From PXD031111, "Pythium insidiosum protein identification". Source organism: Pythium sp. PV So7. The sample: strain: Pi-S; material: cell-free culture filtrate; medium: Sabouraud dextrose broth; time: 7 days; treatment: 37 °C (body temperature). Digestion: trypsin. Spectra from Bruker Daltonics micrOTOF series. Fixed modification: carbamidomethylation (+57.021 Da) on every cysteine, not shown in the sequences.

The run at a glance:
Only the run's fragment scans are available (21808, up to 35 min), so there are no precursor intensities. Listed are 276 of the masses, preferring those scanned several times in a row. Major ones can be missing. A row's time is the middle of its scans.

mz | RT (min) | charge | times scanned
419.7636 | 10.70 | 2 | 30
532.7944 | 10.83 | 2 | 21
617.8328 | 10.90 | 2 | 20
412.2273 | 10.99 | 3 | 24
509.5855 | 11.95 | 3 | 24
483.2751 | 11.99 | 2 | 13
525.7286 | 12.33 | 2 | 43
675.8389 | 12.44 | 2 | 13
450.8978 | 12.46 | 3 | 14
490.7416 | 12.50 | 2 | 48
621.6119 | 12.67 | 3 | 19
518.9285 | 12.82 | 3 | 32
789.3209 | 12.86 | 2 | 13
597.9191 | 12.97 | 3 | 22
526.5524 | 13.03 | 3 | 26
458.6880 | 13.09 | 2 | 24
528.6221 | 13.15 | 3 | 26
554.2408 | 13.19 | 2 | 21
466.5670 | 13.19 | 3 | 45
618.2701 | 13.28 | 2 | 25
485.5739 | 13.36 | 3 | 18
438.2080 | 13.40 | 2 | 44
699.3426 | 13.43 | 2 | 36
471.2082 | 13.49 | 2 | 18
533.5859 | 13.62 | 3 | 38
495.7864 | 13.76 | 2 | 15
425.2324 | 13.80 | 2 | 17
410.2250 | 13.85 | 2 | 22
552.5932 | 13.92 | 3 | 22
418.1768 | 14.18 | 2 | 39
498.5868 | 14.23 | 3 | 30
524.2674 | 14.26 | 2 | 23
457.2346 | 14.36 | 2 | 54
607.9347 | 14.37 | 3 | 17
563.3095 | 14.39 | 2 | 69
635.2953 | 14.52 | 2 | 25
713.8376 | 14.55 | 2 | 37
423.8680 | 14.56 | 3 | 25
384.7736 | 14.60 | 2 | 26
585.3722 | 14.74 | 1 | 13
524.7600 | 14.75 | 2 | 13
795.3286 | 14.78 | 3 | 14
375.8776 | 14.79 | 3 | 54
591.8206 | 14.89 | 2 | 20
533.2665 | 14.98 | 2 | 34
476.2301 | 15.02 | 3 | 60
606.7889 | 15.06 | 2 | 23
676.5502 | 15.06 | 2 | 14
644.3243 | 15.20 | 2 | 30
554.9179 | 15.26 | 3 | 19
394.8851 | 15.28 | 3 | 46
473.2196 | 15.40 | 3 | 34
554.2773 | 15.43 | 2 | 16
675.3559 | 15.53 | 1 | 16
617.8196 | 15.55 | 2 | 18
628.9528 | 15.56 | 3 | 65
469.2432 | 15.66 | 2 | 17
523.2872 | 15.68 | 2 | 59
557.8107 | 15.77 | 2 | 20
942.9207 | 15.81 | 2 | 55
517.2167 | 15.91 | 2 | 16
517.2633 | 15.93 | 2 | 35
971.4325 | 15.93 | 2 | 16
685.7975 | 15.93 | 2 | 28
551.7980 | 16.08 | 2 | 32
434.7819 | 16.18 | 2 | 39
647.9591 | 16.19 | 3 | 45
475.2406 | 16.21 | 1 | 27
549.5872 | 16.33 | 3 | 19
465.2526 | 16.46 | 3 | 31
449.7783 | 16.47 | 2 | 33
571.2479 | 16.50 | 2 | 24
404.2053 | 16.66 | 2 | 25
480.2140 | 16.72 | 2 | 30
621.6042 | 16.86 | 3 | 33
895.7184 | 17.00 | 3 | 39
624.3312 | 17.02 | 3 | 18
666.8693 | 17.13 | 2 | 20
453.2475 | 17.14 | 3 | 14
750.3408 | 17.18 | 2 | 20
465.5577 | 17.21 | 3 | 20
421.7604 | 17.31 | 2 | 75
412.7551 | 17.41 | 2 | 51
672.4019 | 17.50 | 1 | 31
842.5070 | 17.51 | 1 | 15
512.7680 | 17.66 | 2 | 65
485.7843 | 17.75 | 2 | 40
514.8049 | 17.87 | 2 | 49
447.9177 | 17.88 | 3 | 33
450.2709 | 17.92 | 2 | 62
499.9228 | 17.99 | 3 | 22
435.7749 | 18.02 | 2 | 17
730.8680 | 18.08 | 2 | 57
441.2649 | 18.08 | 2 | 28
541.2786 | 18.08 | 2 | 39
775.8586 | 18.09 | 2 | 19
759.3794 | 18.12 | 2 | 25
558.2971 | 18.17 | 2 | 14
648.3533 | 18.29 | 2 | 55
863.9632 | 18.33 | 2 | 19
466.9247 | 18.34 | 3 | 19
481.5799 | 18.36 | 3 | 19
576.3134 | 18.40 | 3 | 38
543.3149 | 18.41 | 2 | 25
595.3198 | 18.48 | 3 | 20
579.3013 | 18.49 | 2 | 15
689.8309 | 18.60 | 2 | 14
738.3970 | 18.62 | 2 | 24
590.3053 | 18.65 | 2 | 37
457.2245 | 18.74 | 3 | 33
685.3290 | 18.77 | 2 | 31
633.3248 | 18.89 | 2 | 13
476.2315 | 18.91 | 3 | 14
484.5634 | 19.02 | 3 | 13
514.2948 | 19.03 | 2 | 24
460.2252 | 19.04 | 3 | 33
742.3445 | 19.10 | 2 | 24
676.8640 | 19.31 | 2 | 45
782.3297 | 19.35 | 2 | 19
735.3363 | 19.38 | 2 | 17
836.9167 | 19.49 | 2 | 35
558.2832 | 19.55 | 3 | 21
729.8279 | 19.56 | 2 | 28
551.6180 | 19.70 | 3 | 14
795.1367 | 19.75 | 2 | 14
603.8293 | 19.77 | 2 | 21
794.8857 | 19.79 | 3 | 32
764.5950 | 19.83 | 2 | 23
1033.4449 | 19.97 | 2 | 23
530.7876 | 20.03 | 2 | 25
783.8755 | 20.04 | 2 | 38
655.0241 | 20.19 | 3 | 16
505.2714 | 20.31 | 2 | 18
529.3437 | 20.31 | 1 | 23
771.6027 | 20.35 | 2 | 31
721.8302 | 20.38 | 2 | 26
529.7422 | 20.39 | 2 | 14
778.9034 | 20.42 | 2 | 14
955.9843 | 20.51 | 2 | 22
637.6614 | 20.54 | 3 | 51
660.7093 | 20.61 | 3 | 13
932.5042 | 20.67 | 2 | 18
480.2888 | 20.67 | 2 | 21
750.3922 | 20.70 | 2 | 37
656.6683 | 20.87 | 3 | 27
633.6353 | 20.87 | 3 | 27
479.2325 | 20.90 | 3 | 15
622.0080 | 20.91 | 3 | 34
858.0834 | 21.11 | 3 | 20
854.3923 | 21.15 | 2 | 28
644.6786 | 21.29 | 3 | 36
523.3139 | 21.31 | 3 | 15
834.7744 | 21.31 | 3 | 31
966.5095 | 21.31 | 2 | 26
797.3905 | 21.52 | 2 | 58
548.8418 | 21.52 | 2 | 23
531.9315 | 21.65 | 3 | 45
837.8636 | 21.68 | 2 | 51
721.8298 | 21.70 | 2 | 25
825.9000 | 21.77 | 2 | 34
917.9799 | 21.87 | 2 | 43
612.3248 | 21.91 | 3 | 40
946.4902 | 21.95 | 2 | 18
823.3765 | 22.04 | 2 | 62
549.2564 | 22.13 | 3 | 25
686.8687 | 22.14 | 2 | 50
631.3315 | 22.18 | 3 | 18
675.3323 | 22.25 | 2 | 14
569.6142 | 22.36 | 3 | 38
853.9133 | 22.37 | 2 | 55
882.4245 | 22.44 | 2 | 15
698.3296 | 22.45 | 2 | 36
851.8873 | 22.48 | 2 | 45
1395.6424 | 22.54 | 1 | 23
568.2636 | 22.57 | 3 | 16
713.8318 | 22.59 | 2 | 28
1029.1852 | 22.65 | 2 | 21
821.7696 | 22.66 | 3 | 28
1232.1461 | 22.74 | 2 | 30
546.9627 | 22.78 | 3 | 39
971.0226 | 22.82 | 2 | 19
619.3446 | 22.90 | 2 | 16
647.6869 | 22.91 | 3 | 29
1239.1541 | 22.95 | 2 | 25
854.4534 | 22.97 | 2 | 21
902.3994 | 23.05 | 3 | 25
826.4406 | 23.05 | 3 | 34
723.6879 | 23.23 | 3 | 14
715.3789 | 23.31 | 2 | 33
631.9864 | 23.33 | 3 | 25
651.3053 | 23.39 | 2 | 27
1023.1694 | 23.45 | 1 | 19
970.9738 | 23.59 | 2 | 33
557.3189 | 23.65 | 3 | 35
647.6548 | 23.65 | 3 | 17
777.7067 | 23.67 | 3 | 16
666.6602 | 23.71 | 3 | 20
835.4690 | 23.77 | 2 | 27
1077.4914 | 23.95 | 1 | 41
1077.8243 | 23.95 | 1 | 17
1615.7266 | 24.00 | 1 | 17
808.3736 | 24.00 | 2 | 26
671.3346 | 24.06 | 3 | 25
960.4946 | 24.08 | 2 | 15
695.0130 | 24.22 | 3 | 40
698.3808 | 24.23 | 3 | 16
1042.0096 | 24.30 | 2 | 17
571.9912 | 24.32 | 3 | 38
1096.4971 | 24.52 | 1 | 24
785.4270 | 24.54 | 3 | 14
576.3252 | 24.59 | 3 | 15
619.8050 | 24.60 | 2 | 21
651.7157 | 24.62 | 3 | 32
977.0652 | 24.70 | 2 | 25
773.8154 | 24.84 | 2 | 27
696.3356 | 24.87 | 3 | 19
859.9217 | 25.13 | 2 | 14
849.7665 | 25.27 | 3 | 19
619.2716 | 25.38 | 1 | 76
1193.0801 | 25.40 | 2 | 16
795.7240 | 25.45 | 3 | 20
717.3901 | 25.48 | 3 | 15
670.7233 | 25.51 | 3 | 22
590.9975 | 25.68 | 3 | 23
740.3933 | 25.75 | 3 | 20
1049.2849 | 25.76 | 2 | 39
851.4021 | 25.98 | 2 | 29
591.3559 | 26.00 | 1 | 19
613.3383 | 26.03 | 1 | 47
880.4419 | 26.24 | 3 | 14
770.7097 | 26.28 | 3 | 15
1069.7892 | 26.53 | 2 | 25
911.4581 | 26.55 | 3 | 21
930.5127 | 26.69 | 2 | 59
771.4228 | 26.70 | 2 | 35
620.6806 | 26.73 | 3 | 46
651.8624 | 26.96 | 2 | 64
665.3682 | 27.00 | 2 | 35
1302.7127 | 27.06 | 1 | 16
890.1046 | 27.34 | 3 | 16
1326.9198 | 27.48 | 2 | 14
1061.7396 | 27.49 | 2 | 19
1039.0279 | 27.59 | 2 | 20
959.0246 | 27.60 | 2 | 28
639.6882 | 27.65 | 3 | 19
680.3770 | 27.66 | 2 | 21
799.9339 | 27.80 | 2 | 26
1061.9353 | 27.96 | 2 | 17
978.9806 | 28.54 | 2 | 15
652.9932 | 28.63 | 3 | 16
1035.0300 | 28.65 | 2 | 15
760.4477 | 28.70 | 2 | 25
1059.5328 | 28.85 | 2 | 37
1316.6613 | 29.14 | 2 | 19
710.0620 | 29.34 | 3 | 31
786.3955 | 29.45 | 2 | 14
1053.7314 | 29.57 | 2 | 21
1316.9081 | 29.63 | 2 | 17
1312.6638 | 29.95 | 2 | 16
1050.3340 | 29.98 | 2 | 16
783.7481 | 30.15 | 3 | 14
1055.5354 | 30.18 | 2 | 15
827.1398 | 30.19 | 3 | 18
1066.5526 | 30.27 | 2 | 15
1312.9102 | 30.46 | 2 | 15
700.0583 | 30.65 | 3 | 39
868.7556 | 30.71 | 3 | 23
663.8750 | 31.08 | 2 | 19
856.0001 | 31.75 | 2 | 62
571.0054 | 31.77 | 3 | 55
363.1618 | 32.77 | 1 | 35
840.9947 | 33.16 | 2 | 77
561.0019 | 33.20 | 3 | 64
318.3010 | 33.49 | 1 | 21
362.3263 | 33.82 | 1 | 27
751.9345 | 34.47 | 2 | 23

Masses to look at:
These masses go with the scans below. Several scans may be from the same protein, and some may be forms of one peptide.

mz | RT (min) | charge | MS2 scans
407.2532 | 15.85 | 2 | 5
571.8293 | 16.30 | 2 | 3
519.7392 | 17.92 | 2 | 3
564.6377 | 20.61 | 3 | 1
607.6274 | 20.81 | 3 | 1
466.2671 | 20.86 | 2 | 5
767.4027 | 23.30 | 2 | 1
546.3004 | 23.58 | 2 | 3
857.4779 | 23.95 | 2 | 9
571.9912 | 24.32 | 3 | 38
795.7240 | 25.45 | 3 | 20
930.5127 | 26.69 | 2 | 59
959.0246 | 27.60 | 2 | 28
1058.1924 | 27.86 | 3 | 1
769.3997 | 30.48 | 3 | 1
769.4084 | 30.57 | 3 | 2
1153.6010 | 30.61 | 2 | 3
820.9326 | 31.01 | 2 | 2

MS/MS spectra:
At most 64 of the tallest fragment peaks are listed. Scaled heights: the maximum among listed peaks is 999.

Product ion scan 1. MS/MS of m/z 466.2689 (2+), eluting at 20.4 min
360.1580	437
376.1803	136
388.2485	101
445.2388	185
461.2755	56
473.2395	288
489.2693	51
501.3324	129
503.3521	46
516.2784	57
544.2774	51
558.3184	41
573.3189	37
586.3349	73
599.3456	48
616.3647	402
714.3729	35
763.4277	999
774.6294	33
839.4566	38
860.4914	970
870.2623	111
Best hit: APFDLIQK - near certain
Protein: Apple domain-containing protein (P43SY_006178, A0AAD5M8I2, Pythium insidiosum)
Identified fragments: y3 388.2485 | internal PFDL 473.2395 | internal FDLI 489.2693 | y4 501.3324 | a5 516.2784 | b5 544.2774 | y5-NH3 599.3456 | y5 616.3647 | internal PFDLIQ 714.3729 | y6 763.4277 | y7 860.4914

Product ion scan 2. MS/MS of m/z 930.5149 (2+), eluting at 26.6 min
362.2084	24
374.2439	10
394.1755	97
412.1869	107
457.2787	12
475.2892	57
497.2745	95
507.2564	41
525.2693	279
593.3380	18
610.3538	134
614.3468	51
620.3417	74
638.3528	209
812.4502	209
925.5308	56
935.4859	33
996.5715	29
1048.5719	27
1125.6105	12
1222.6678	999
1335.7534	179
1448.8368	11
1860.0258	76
Best hit: YTFILPEALPTPE[Methyl]QVK - very likely
Protein: Elicitin (P43SY_000723, A0AAD5M8W4, Pythium insidiosum)
Identified fragments: internal TFI 362.2084 | y3 374.2439 | b3-H2O 394.1755 | b3 412.1869 | internal TFIL 475.2892 | a4 497.2745 | b4-H2O 507.2564 | b4 525.2693 | y5 614.3468 | b5-H2O 620.3417 | b5 638.3528 | y7 812.4502 | y8 925.5308 | b8 935.4859 | y9 996.5715 | b9 1048.5719 | y10 1125.6105 | y11 1222.6678 | y12 1335.7534 | y13 1448.8368

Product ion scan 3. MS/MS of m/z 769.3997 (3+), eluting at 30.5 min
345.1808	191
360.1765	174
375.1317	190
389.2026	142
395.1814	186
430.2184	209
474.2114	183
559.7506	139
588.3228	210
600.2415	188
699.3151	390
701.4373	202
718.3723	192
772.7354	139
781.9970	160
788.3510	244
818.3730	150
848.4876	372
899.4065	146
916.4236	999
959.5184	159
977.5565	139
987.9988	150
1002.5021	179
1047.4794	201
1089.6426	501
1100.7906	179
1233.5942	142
Best hit: VAMQDATAQMAVLQFISSGLPK - very likely
Protein: Aconitate hydratase, mitochondrial (P43SY_007532, A0AAD5Q7S4, Pythium insidiosum)
Identified fragments: internal ISSG 345.1808 | b4 430.2184 | b7-H2O 699.3151 | y7 701.4373 | b8 788.3510 | y8 848.4876 | b9-NH3 899.4065 | b9 916.4236 | y9-NH3 959.5184 | b10 1047.4794 | y10 1089.6426

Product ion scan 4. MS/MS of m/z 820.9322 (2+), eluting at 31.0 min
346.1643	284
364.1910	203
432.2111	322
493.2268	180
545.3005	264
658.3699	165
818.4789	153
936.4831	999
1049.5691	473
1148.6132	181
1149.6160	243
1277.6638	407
Best hit: not identified

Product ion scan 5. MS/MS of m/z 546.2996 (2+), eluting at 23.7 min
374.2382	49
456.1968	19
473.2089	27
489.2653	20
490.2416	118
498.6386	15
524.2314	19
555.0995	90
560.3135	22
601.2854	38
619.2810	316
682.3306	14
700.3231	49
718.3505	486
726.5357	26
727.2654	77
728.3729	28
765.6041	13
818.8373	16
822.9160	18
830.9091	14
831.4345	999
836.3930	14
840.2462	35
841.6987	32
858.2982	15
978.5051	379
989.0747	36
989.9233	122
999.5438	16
Best hit: no reliable match

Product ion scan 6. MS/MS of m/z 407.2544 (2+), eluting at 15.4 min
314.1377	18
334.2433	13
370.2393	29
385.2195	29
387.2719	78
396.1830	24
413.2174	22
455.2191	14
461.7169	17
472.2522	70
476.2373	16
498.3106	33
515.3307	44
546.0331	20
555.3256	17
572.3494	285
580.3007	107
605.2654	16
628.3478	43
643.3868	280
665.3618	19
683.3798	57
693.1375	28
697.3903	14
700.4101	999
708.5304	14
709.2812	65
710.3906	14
Best hit: LGAGQVIR - near certain
Protein: peptidylprolyl isomerase (Poli38472_014518, A0A8K1CD50, Pythium oligandrum)
Identified fragments: y3 387.2719 | y4 515.3307 | y5-NH3 555.3256 | y5 572.3494 | y6 643.3868 | y7-NH3 683.3798 | y7 700.4101

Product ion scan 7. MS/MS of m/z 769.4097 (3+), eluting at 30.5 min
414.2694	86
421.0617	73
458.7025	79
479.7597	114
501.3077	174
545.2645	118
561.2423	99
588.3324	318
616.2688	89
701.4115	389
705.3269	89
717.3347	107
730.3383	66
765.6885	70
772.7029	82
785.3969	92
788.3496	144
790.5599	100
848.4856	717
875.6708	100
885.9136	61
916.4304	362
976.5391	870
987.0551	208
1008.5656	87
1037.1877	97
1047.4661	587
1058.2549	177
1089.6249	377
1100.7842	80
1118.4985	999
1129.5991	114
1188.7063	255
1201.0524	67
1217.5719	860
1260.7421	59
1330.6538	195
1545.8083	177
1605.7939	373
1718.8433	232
Same precursor as scan 3 and at about the same time. Shared peaks include that scan's b8, b9, b10, y8 and y10.
Best hit: VAMQDATAQMAVLQFISSGLPK - near certain
Protein: Aconitate hydratase, mitochondrial (P43SY_007532, A0AAD5Q7S4, Pythium insidiosum)
Identified fragments: y4 414.2694 | y5 501.3077 | y6 588.3324 | b6 616.2688 | y7 701.4115 | b7 717.3347 | b8 788.3496 | y8 848.4856 | b9 916.4304 | y9 976.5391 | b10 1047.4661 | y10 1089.6249 | b11 1118.4985 | y11 1188.7063 | b12 1217.5719 | b13 1330.6538 | b15 1605.7939 | b16 1718.8433

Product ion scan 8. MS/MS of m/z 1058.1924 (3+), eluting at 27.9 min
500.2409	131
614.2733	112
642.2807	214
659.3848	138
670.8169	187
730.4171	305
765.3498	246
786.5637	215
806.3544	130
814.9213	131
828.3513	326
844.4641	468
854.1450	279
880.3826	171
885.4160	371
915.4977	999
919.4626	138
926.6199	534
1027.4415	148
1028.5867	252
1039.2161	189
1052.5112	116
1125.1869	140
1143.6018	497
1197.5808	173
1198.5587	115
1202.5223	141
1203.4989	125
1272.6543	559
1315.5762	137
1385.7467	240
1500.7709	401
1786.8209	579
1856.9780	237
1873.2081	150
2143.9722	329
Best hit: NFENHWSTWIVEKDIEDIANAGLNTVR at M+1 - near certain
Protein: glucan 1,3-beta-glucosidase (P43SY_005850, A0AAD5M9Y9, Pythium insidiosum)
Identified fragments: y6 659.3848 | y7 730.4171 | y15++ 814.9213 | b6 828.3513 | y8 844.4641 | b14-NH3++ 885.4160 | y9 915.4977 | y10 1028.5867 | y11 1143.6018 | b9 1202.5223 | y12 1272.6543 | b10 1315.5762 | y13 1385.7467 | y14 1500.7709 | b14 1786.8209 | y17 1856.9780 | b17 2143.9722

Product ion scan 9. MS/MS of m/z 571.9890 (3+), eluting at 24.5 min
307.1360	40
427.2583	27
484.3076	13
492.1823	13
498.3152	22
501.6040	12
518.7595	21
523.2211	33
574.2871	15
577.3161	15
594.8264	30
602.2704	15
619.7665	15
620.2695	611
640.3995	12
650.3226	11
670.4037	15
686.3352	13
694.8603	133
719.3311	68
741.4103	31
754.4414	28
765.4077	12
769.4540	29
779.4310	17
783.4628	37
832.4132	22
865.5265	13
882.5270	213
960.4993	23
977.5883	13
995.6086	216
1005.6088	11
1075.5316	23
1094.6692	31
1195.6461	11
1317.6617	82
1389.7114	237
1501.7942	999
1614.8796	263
Best hit: VLLGE[Methyl]LDKLVPTDCK - likely; VLLGELD[Methyl]KLVPTDCK - long shot
Protein: Elicitin (P43SY_008405, A0AAD5LJ74, Pythium insidiosum), if the peptide is right
Identified fragments, taking the likeliest candidate: b9++ 498.3152 | y4 523.2211 | y10++ 594.8264 | y5-H2O 602.2704 | y5 620.2695 | y12-NH3++ 686.3352 | y12++ 694.8603 | y6 719.3311 | b7 754.4414 | y7 832.4132 | b8 882.5270 | y8 960.4993 | b9-H2O 977.5883 | b9 995.6086 | y9 1075.5316 | b10 1094.6692 | y13 1501.7942 | y14 1614.8796

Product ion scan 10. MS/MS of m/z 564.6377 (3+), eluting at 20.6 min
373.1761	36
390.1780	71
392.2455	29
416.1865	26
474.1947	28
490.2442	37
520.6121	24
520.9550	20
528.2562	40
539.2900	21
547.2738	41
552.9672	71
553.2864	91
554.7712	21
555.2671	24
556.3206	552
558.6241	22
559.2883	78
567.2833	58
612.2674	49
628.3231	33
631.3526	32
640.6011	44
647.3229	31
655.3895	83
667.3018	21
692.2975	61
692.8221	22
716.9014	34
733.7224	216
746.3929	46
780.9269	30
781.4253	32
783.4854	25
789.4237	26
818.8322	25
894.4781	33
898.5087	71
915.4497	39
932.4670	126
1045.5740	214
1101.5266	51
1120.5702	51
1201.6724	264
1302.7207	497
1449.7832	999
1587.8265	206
Best hit: NQFTGVFDKVPNVAR - near certain
Protein: Aconitate hydratase, mitochondrial (P43SY_007532, A0AAD5Q7S4, Pythium insidiosum)
Identified fragments: b3 390.1780 | y7++ 392.2455 | b4-NH3 474.1947 | y5-NH3 539.2900 | y5 556.3206 | p-H2O+++ 558.6241 | b6 647.3229 | y6 655.3895 | y7 783.4854 | y14++ 789.4237 | y8 898.5087 | y9 1045.5740 | y11 1201.6724 | y12 1302.7207 | y13 1449.7832

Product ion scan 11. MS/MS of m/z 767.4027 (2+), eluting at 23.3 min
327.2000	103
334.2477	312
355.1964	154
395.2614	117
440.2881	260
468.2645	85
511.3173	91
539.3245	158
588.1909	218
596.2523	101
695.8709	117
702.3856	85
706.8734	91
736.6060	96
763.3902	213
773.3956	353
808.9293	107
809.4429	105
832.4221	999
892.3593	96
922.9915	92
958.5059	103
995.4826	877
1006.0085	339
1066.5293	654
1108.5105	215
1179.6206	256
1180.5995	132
Best hit: SGPILAYPVNEFAR - very likely
Protein: Pyrroline-5-carboxylate reductase catalytic N-terminal domain-containing protein (Poli38472_006038, A0A8K1CTV0, Pythium oligandrum)
Identified fragments: a4 327.2000 | b4 355.1964 | internal PILA 395.2614 | b6 539.3245 | b7 702.3856 | y7 832.4221 | y8 995.4826 | y9 1066.5293 | y10 1179.6206

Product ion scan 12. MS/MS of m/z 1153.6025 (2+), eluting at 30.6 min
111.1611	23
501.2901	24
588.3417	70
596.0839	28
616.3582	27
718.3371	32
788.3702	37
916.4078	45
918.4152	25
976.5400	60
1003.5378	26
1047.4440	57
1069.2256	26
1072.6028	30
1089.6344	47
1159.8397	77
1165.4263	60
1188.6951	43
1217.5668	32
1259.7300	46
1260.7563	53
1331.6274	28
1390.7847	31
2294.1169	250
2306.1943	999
The same neutral mass as scan 7, in a different charge state and at about the same time. The peaks in common include scan 7's b10, b12, y6, y9, y10 and y11.
Best hit: VAMQDATAQMAVLQFISSGLPK - very likely
Protein: Aconitate hydratase, mitochondrial (P43SY_007532, A0AAD5Q7S4, Pythium insidiosum)
Identified fragments: y6 588.3417 | b8 788.3702 | b9 916.4078 | y9 976.5400 | b10 1047.4440 | y10-NH3 1072.6028 | y10 1089.6344 | y11 1188.6951 | b12 1217.5668 | y12 1259.7300 | y13 1390.7847 | p 2306.1943

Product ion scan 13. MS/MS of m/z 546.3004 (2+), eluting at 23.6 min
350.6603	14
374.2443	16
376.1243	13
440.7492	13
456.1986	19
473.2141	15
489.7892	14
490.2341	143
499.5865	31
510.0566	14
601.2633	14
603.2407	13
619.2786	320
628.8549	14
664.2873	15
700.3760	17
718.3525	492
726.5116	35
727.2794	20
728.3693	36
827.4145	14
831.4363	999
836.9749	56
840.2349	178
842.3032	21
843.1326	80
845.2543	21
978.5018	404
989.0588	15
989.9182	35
Best hit: none found

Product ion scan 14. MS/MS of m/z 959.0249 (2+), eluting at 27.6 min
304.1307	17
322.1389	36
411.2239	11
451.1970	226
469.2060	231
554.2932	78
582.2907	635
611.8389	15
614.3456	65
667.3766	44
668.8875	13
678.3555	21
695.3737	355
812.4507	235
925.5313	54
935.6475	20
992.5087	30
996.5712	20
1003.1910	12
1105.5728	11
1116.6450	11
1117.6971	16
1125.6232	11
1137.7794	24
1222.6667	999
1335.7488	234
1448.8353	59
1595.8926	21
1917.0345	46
Best hit: unidentified

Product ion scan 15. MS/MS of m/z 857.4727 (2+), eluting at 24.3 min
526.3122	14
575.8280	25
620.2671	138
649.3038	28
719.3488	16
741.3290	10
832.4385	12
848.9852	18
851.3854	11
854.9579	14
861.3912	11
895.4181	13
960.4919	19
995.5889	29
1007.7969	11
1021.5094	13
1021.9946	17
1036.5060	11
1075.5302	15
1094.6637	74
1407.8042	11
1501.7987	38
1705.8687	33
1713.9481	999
Best hit: VLLGE[Methyl]LDKLVPTDCK - long shot
Protein: Elicitin (P43SY_008405, A0AAD5LJ74, Pythium insidiosum), if the peptide is right
Identified fragments: y5 620.2671 | y6 719.3488 | y7 832.4385 | y9 1075.5302 | b10 1094.6637 | b13 1407.8042 | y13 1501.7987 | p 1713.9481

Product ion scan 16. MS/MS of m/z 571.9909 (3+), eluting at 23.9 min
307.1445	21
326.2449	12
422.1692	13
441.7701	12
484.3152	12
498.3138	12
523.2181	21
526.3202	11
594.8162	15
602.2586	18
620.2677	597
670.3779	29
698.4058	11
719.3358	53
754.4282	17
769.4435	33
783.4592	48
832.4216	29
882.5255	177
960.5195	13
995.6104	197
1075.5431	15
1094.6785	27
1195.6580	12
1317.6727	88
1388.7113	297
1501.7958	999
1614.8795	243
Best hit: VLLGE[Methyl]LDKLVPTDCK - likely
Protein: Elicitin (P43SY_008405, A0AAD5LJ74, Pythium insidiosum), if the peptide is right
Identified fragments: y2 307.1445 | b3 326.2449 | y3 422.1692 | b8++ 441.7701 | b9++ 498.3138 | y4 523.2181 | b5 526.3202 | y10++ 594.8162 | y5-H2O 602.2586 | y5 620.2677 | y6 719.3358 | b7 754.4282 | y7 832.4216 | b8 882.5255 | y8 960.5195 | b9 995.6104 | y9 1075.5431 | b10 1094.6785 | y12 1388.7113 | y13 1501.7958 | y14 1614.8795

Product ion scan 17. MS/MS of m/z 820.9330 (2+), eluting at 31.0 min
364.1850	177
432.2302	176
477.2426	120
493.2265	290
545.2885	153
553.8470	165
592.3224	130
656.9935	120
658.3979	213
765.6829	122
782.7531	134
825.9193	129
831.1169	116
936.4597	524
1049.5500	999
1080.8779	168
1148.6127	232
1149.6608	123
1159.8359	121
Best hit: SYLEVLD[Methyl]YVIGEAR - long shot; SYLEVLDYVIGE[Methyl]AR - long shot
Protein: Glycoside hydrolase family 5 domain-containing protein (P43SY_011304, A0AAD5Q1K4, Pythium insidiosum), if the peptide is right
Identified fragments, taking the likeliest candidate: b3 364.1850 | b4 493.2265 | y9 1049.5500 | y10 1148.6127

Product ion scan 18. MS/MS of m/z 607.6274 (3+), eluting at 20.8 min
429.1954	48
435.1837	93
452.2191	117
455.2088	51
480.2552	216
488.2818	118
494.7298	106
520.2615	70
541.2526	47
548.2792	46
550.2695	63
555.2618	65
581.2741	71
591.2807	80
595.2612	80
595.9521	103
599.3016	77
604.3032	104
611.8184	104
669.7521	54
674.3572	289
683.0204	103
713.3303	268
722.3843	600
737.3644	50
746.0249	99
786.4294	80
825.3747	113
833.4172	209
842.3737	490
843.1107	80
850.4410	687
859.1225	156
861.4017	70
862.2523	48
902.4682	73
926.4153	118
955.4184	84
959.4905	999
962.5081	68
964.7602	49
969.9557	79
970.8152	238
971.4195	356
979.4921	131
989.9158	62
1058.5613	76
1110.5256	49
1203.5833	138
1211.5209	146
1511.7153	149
Best hit: VNHTFNEEQIEWFK - near certain
Protein: Aconitate hydratase, mitochondrial (P43SY_007532, A0AAD5Q7S4, Pythium insidiosum)
Identified fragments: b4 452.2191 | y3 480.2552 | b5-H2O 581.2741 | b5 599.3016 | b6 713.3303 | y5 722.3843 | y6-NH3 833.4172 | b7 842.3737 | y6 850.4410 | y13++ 861.4017 | b8 971.4195 | y7 979.4921

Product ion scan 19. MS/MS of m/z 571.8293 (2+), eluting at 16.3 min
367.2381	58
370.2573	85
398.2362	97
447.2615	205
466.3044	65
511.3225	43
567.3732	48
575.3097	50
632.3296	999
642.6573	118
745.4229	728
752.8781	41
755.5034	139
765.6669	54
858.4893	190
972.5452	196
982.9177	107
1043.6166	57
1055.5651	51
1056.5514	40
Best hit: VANLIGQSNVK - near certain
Protein: Endothelin-converting enzyme 1 (P43SY_000532, A0AAD5L853, Pythium insidiosum)
Identified fragments: b4 398.2362 | y4 447.2615 | b5 511.3225 | y5 575.3097 | y6 632.3296 | y7 745.4229 | y8 858.4893 | y9 972.5452

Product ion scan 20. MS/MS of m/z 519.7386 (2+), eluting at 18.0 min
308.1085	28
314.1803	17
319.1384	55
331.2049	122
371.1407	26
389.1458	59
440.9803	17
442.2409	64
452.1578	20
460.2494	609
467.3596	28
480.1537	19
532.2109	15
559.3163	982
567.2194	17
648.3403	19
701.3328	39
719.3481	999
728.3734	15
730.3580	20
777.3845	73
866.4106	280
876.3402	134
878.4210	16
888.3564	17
Best hit: GDFCVEVGR - near certain
Protein: Nucleoside diphosphate kinase (Poli38472_001627, A0A8K1CTB2, Pythium oligandrum)
Identified fragments: y3-NH3 314.1803 | y3 331.2049 | internal CVE 389.1458 | y4-H2O 442.2409 | a4 452.1578 | y4 460.2494 | b4 480.1537 | y5 559.3163 | y6-H2O 701.3328 | y6 719.3481 | y7 866.4106

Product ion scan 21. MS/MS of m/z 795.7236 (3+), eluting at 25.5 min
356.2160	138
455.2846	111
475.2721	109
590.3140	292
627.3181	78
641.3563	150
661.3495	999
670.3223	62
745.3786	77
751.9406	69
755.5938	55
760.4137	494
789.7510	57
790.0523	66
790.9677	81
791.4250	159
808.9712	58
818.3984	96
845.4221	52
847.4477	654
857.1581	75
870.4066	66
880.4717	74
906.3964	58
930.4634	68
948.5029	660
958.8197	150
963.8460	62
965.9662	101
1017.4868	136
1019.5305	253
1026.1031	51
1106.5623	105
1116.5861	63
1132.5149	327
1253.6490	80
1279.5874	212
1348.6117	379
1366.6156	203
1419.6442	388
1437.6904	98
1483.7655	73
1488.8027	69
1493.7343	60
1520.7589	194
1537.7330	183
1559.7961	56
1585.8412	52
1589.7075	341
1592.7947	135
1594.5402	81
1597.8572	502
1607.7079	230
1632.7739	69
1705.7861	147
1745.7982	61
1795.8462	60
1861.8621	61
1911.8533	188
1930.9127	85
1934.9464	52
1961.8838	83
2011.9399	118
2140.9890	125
Best hit: none found

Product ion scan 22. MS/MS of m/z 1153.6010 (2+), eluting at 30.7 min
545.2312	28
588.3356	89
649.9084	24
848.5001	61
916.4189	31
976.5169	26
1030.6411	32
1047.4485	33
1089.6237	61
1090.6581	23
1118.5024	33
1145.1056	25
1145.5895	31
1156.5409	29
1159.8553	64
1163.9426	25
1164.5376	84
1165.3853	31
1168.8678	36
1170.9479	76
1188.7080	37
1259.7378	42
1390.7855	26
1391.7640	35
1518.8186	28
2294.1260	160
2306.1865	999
Same precursor as scan 12 and at about the same time. Recurring here: scan 12's b9, b10, y6, y10, y11, y12 and y13.
Best hit: VAMQDATAQMAVLQFISSGLPK - very likely
Protein: Aconitate hydratase, mitochondrial (P43SY_007532, A0AAD5Q7S4, Pythium insidiosum)
Identified fragments: b5 545.2312 | y6 588.3356 | y8 848.5001 | b9 916.4189 | b10 1047.4485 | y10 1089.6237 | b11 1118.5024 | p-NH3++ 1145.1056 | y11 1188.7080 | y12 1259.7378 | y13 1390.7855 | y14 1518.8186 | p 2306.1865

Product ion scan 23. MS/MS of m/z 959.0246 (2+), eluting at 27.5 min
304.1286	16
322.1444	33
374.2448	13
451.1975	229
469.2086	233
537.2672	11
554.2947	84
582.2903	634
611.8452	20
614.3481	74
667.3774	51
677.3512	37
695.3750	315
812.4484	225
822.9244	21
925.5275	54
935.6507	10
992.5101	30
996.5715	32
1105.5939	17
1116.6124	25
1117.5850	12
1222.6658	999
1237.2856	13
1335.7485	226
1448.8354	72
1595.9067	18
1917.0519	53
Best hit: no confident match

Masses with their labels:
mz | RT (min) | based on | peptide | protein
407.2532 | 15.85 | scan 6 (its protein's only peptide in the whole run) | LGAGQVIR | peptidylprolyl isomerase (A0A8K1CD50) (rests on one peptide)
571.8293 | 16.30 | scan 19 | VANLIGQSNVK | Endothelin-converting enzyme 1 (A0AAD5L853)
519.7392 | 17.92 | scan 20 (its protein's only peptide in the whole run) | GDFCVEVGR | Nucleoside diphosphate kinase (A0A8K1CTB2) (rests on one peptide)
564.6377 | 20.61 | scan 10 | NQFTGVFDKVPNVAR | Aconitate hydratase, mitochondrial (A0AAD5Q7S4)
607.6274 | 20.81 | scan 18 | VNHTFNEEQIEWFK | Aconitate hydratase, mitochondrial (A0AAD5Q7S4)
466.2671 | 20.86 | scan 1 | APFDLIQK | Apple domain-containing protein (A0AAD5M8I2)
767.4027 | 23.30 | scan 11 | SGPILAYPVNEFAR | Pyrroline-5-carboxylate reductase catalytic N-terminal domain-containing protein (A0A8K1CTV0)
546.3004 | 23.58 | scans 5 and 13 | no label | -
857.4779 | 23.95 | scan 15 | VLLGE[Methyl]LDKLVPTDCK (only a guess) | Elicitin (A0AAD5LJ74), if the peptide is right
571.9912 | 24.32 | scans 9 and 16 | VLLGE[Methyl]LDKLVPTDCK (uncertain) | Elicitin (A0AAD5LJ74), if the peptide is right
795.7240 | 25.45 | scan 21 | no label | -
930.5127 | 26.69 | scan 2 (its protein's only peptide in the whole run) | YTFILPEALPTPE[Methyl]QVK | Elicitin (A0AAD5M8W4) (rests on one peptide)
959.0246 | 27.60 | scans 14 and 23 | no label | -
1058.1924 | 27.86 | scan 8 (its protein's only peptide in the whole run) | NFENHWSTWIVEKDIEDIANAGLNTVR at M+1 | glucan 1,3-beta-glucosidase (A0AAD5M9Y9) (rests on one peptide)
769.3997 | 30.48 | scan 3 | VAMQDATAQMAVLQFISSGLPK | Aconitate hydratase, mitochondrial (A0AAD5Q7S4)
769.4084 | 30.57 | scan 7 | VAMQDATAQMAVLQFISSGLPK | Aconitate hydratase, mitochondrial (A0AAD5Q7S4)
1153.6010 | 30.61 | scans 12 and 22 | VAMQDATAQMAVLQFISSGLPK | Aconitate hydratase, mitochondrial (A0AAD5Q7S4)
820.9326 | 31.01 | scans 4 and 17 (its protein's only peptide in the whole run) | SYLEVLD[Methyl]YVIGEAR (only a guess) | Glycoside hydrolase family 5 domain-containing protein (A0AAD5Q1K4), if the peptide is right (rests on one peptide)

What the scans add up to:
- Scans 3, 7, 10, 12, 18 and 22: 3 peptides of Aconitate hydratase, mitochondrial (P43SY_007532, A0AAD5Q7S4, Pythium insidiosum). These scans cover residues 95-116, 634-648 and 754-767 of its 781 residues.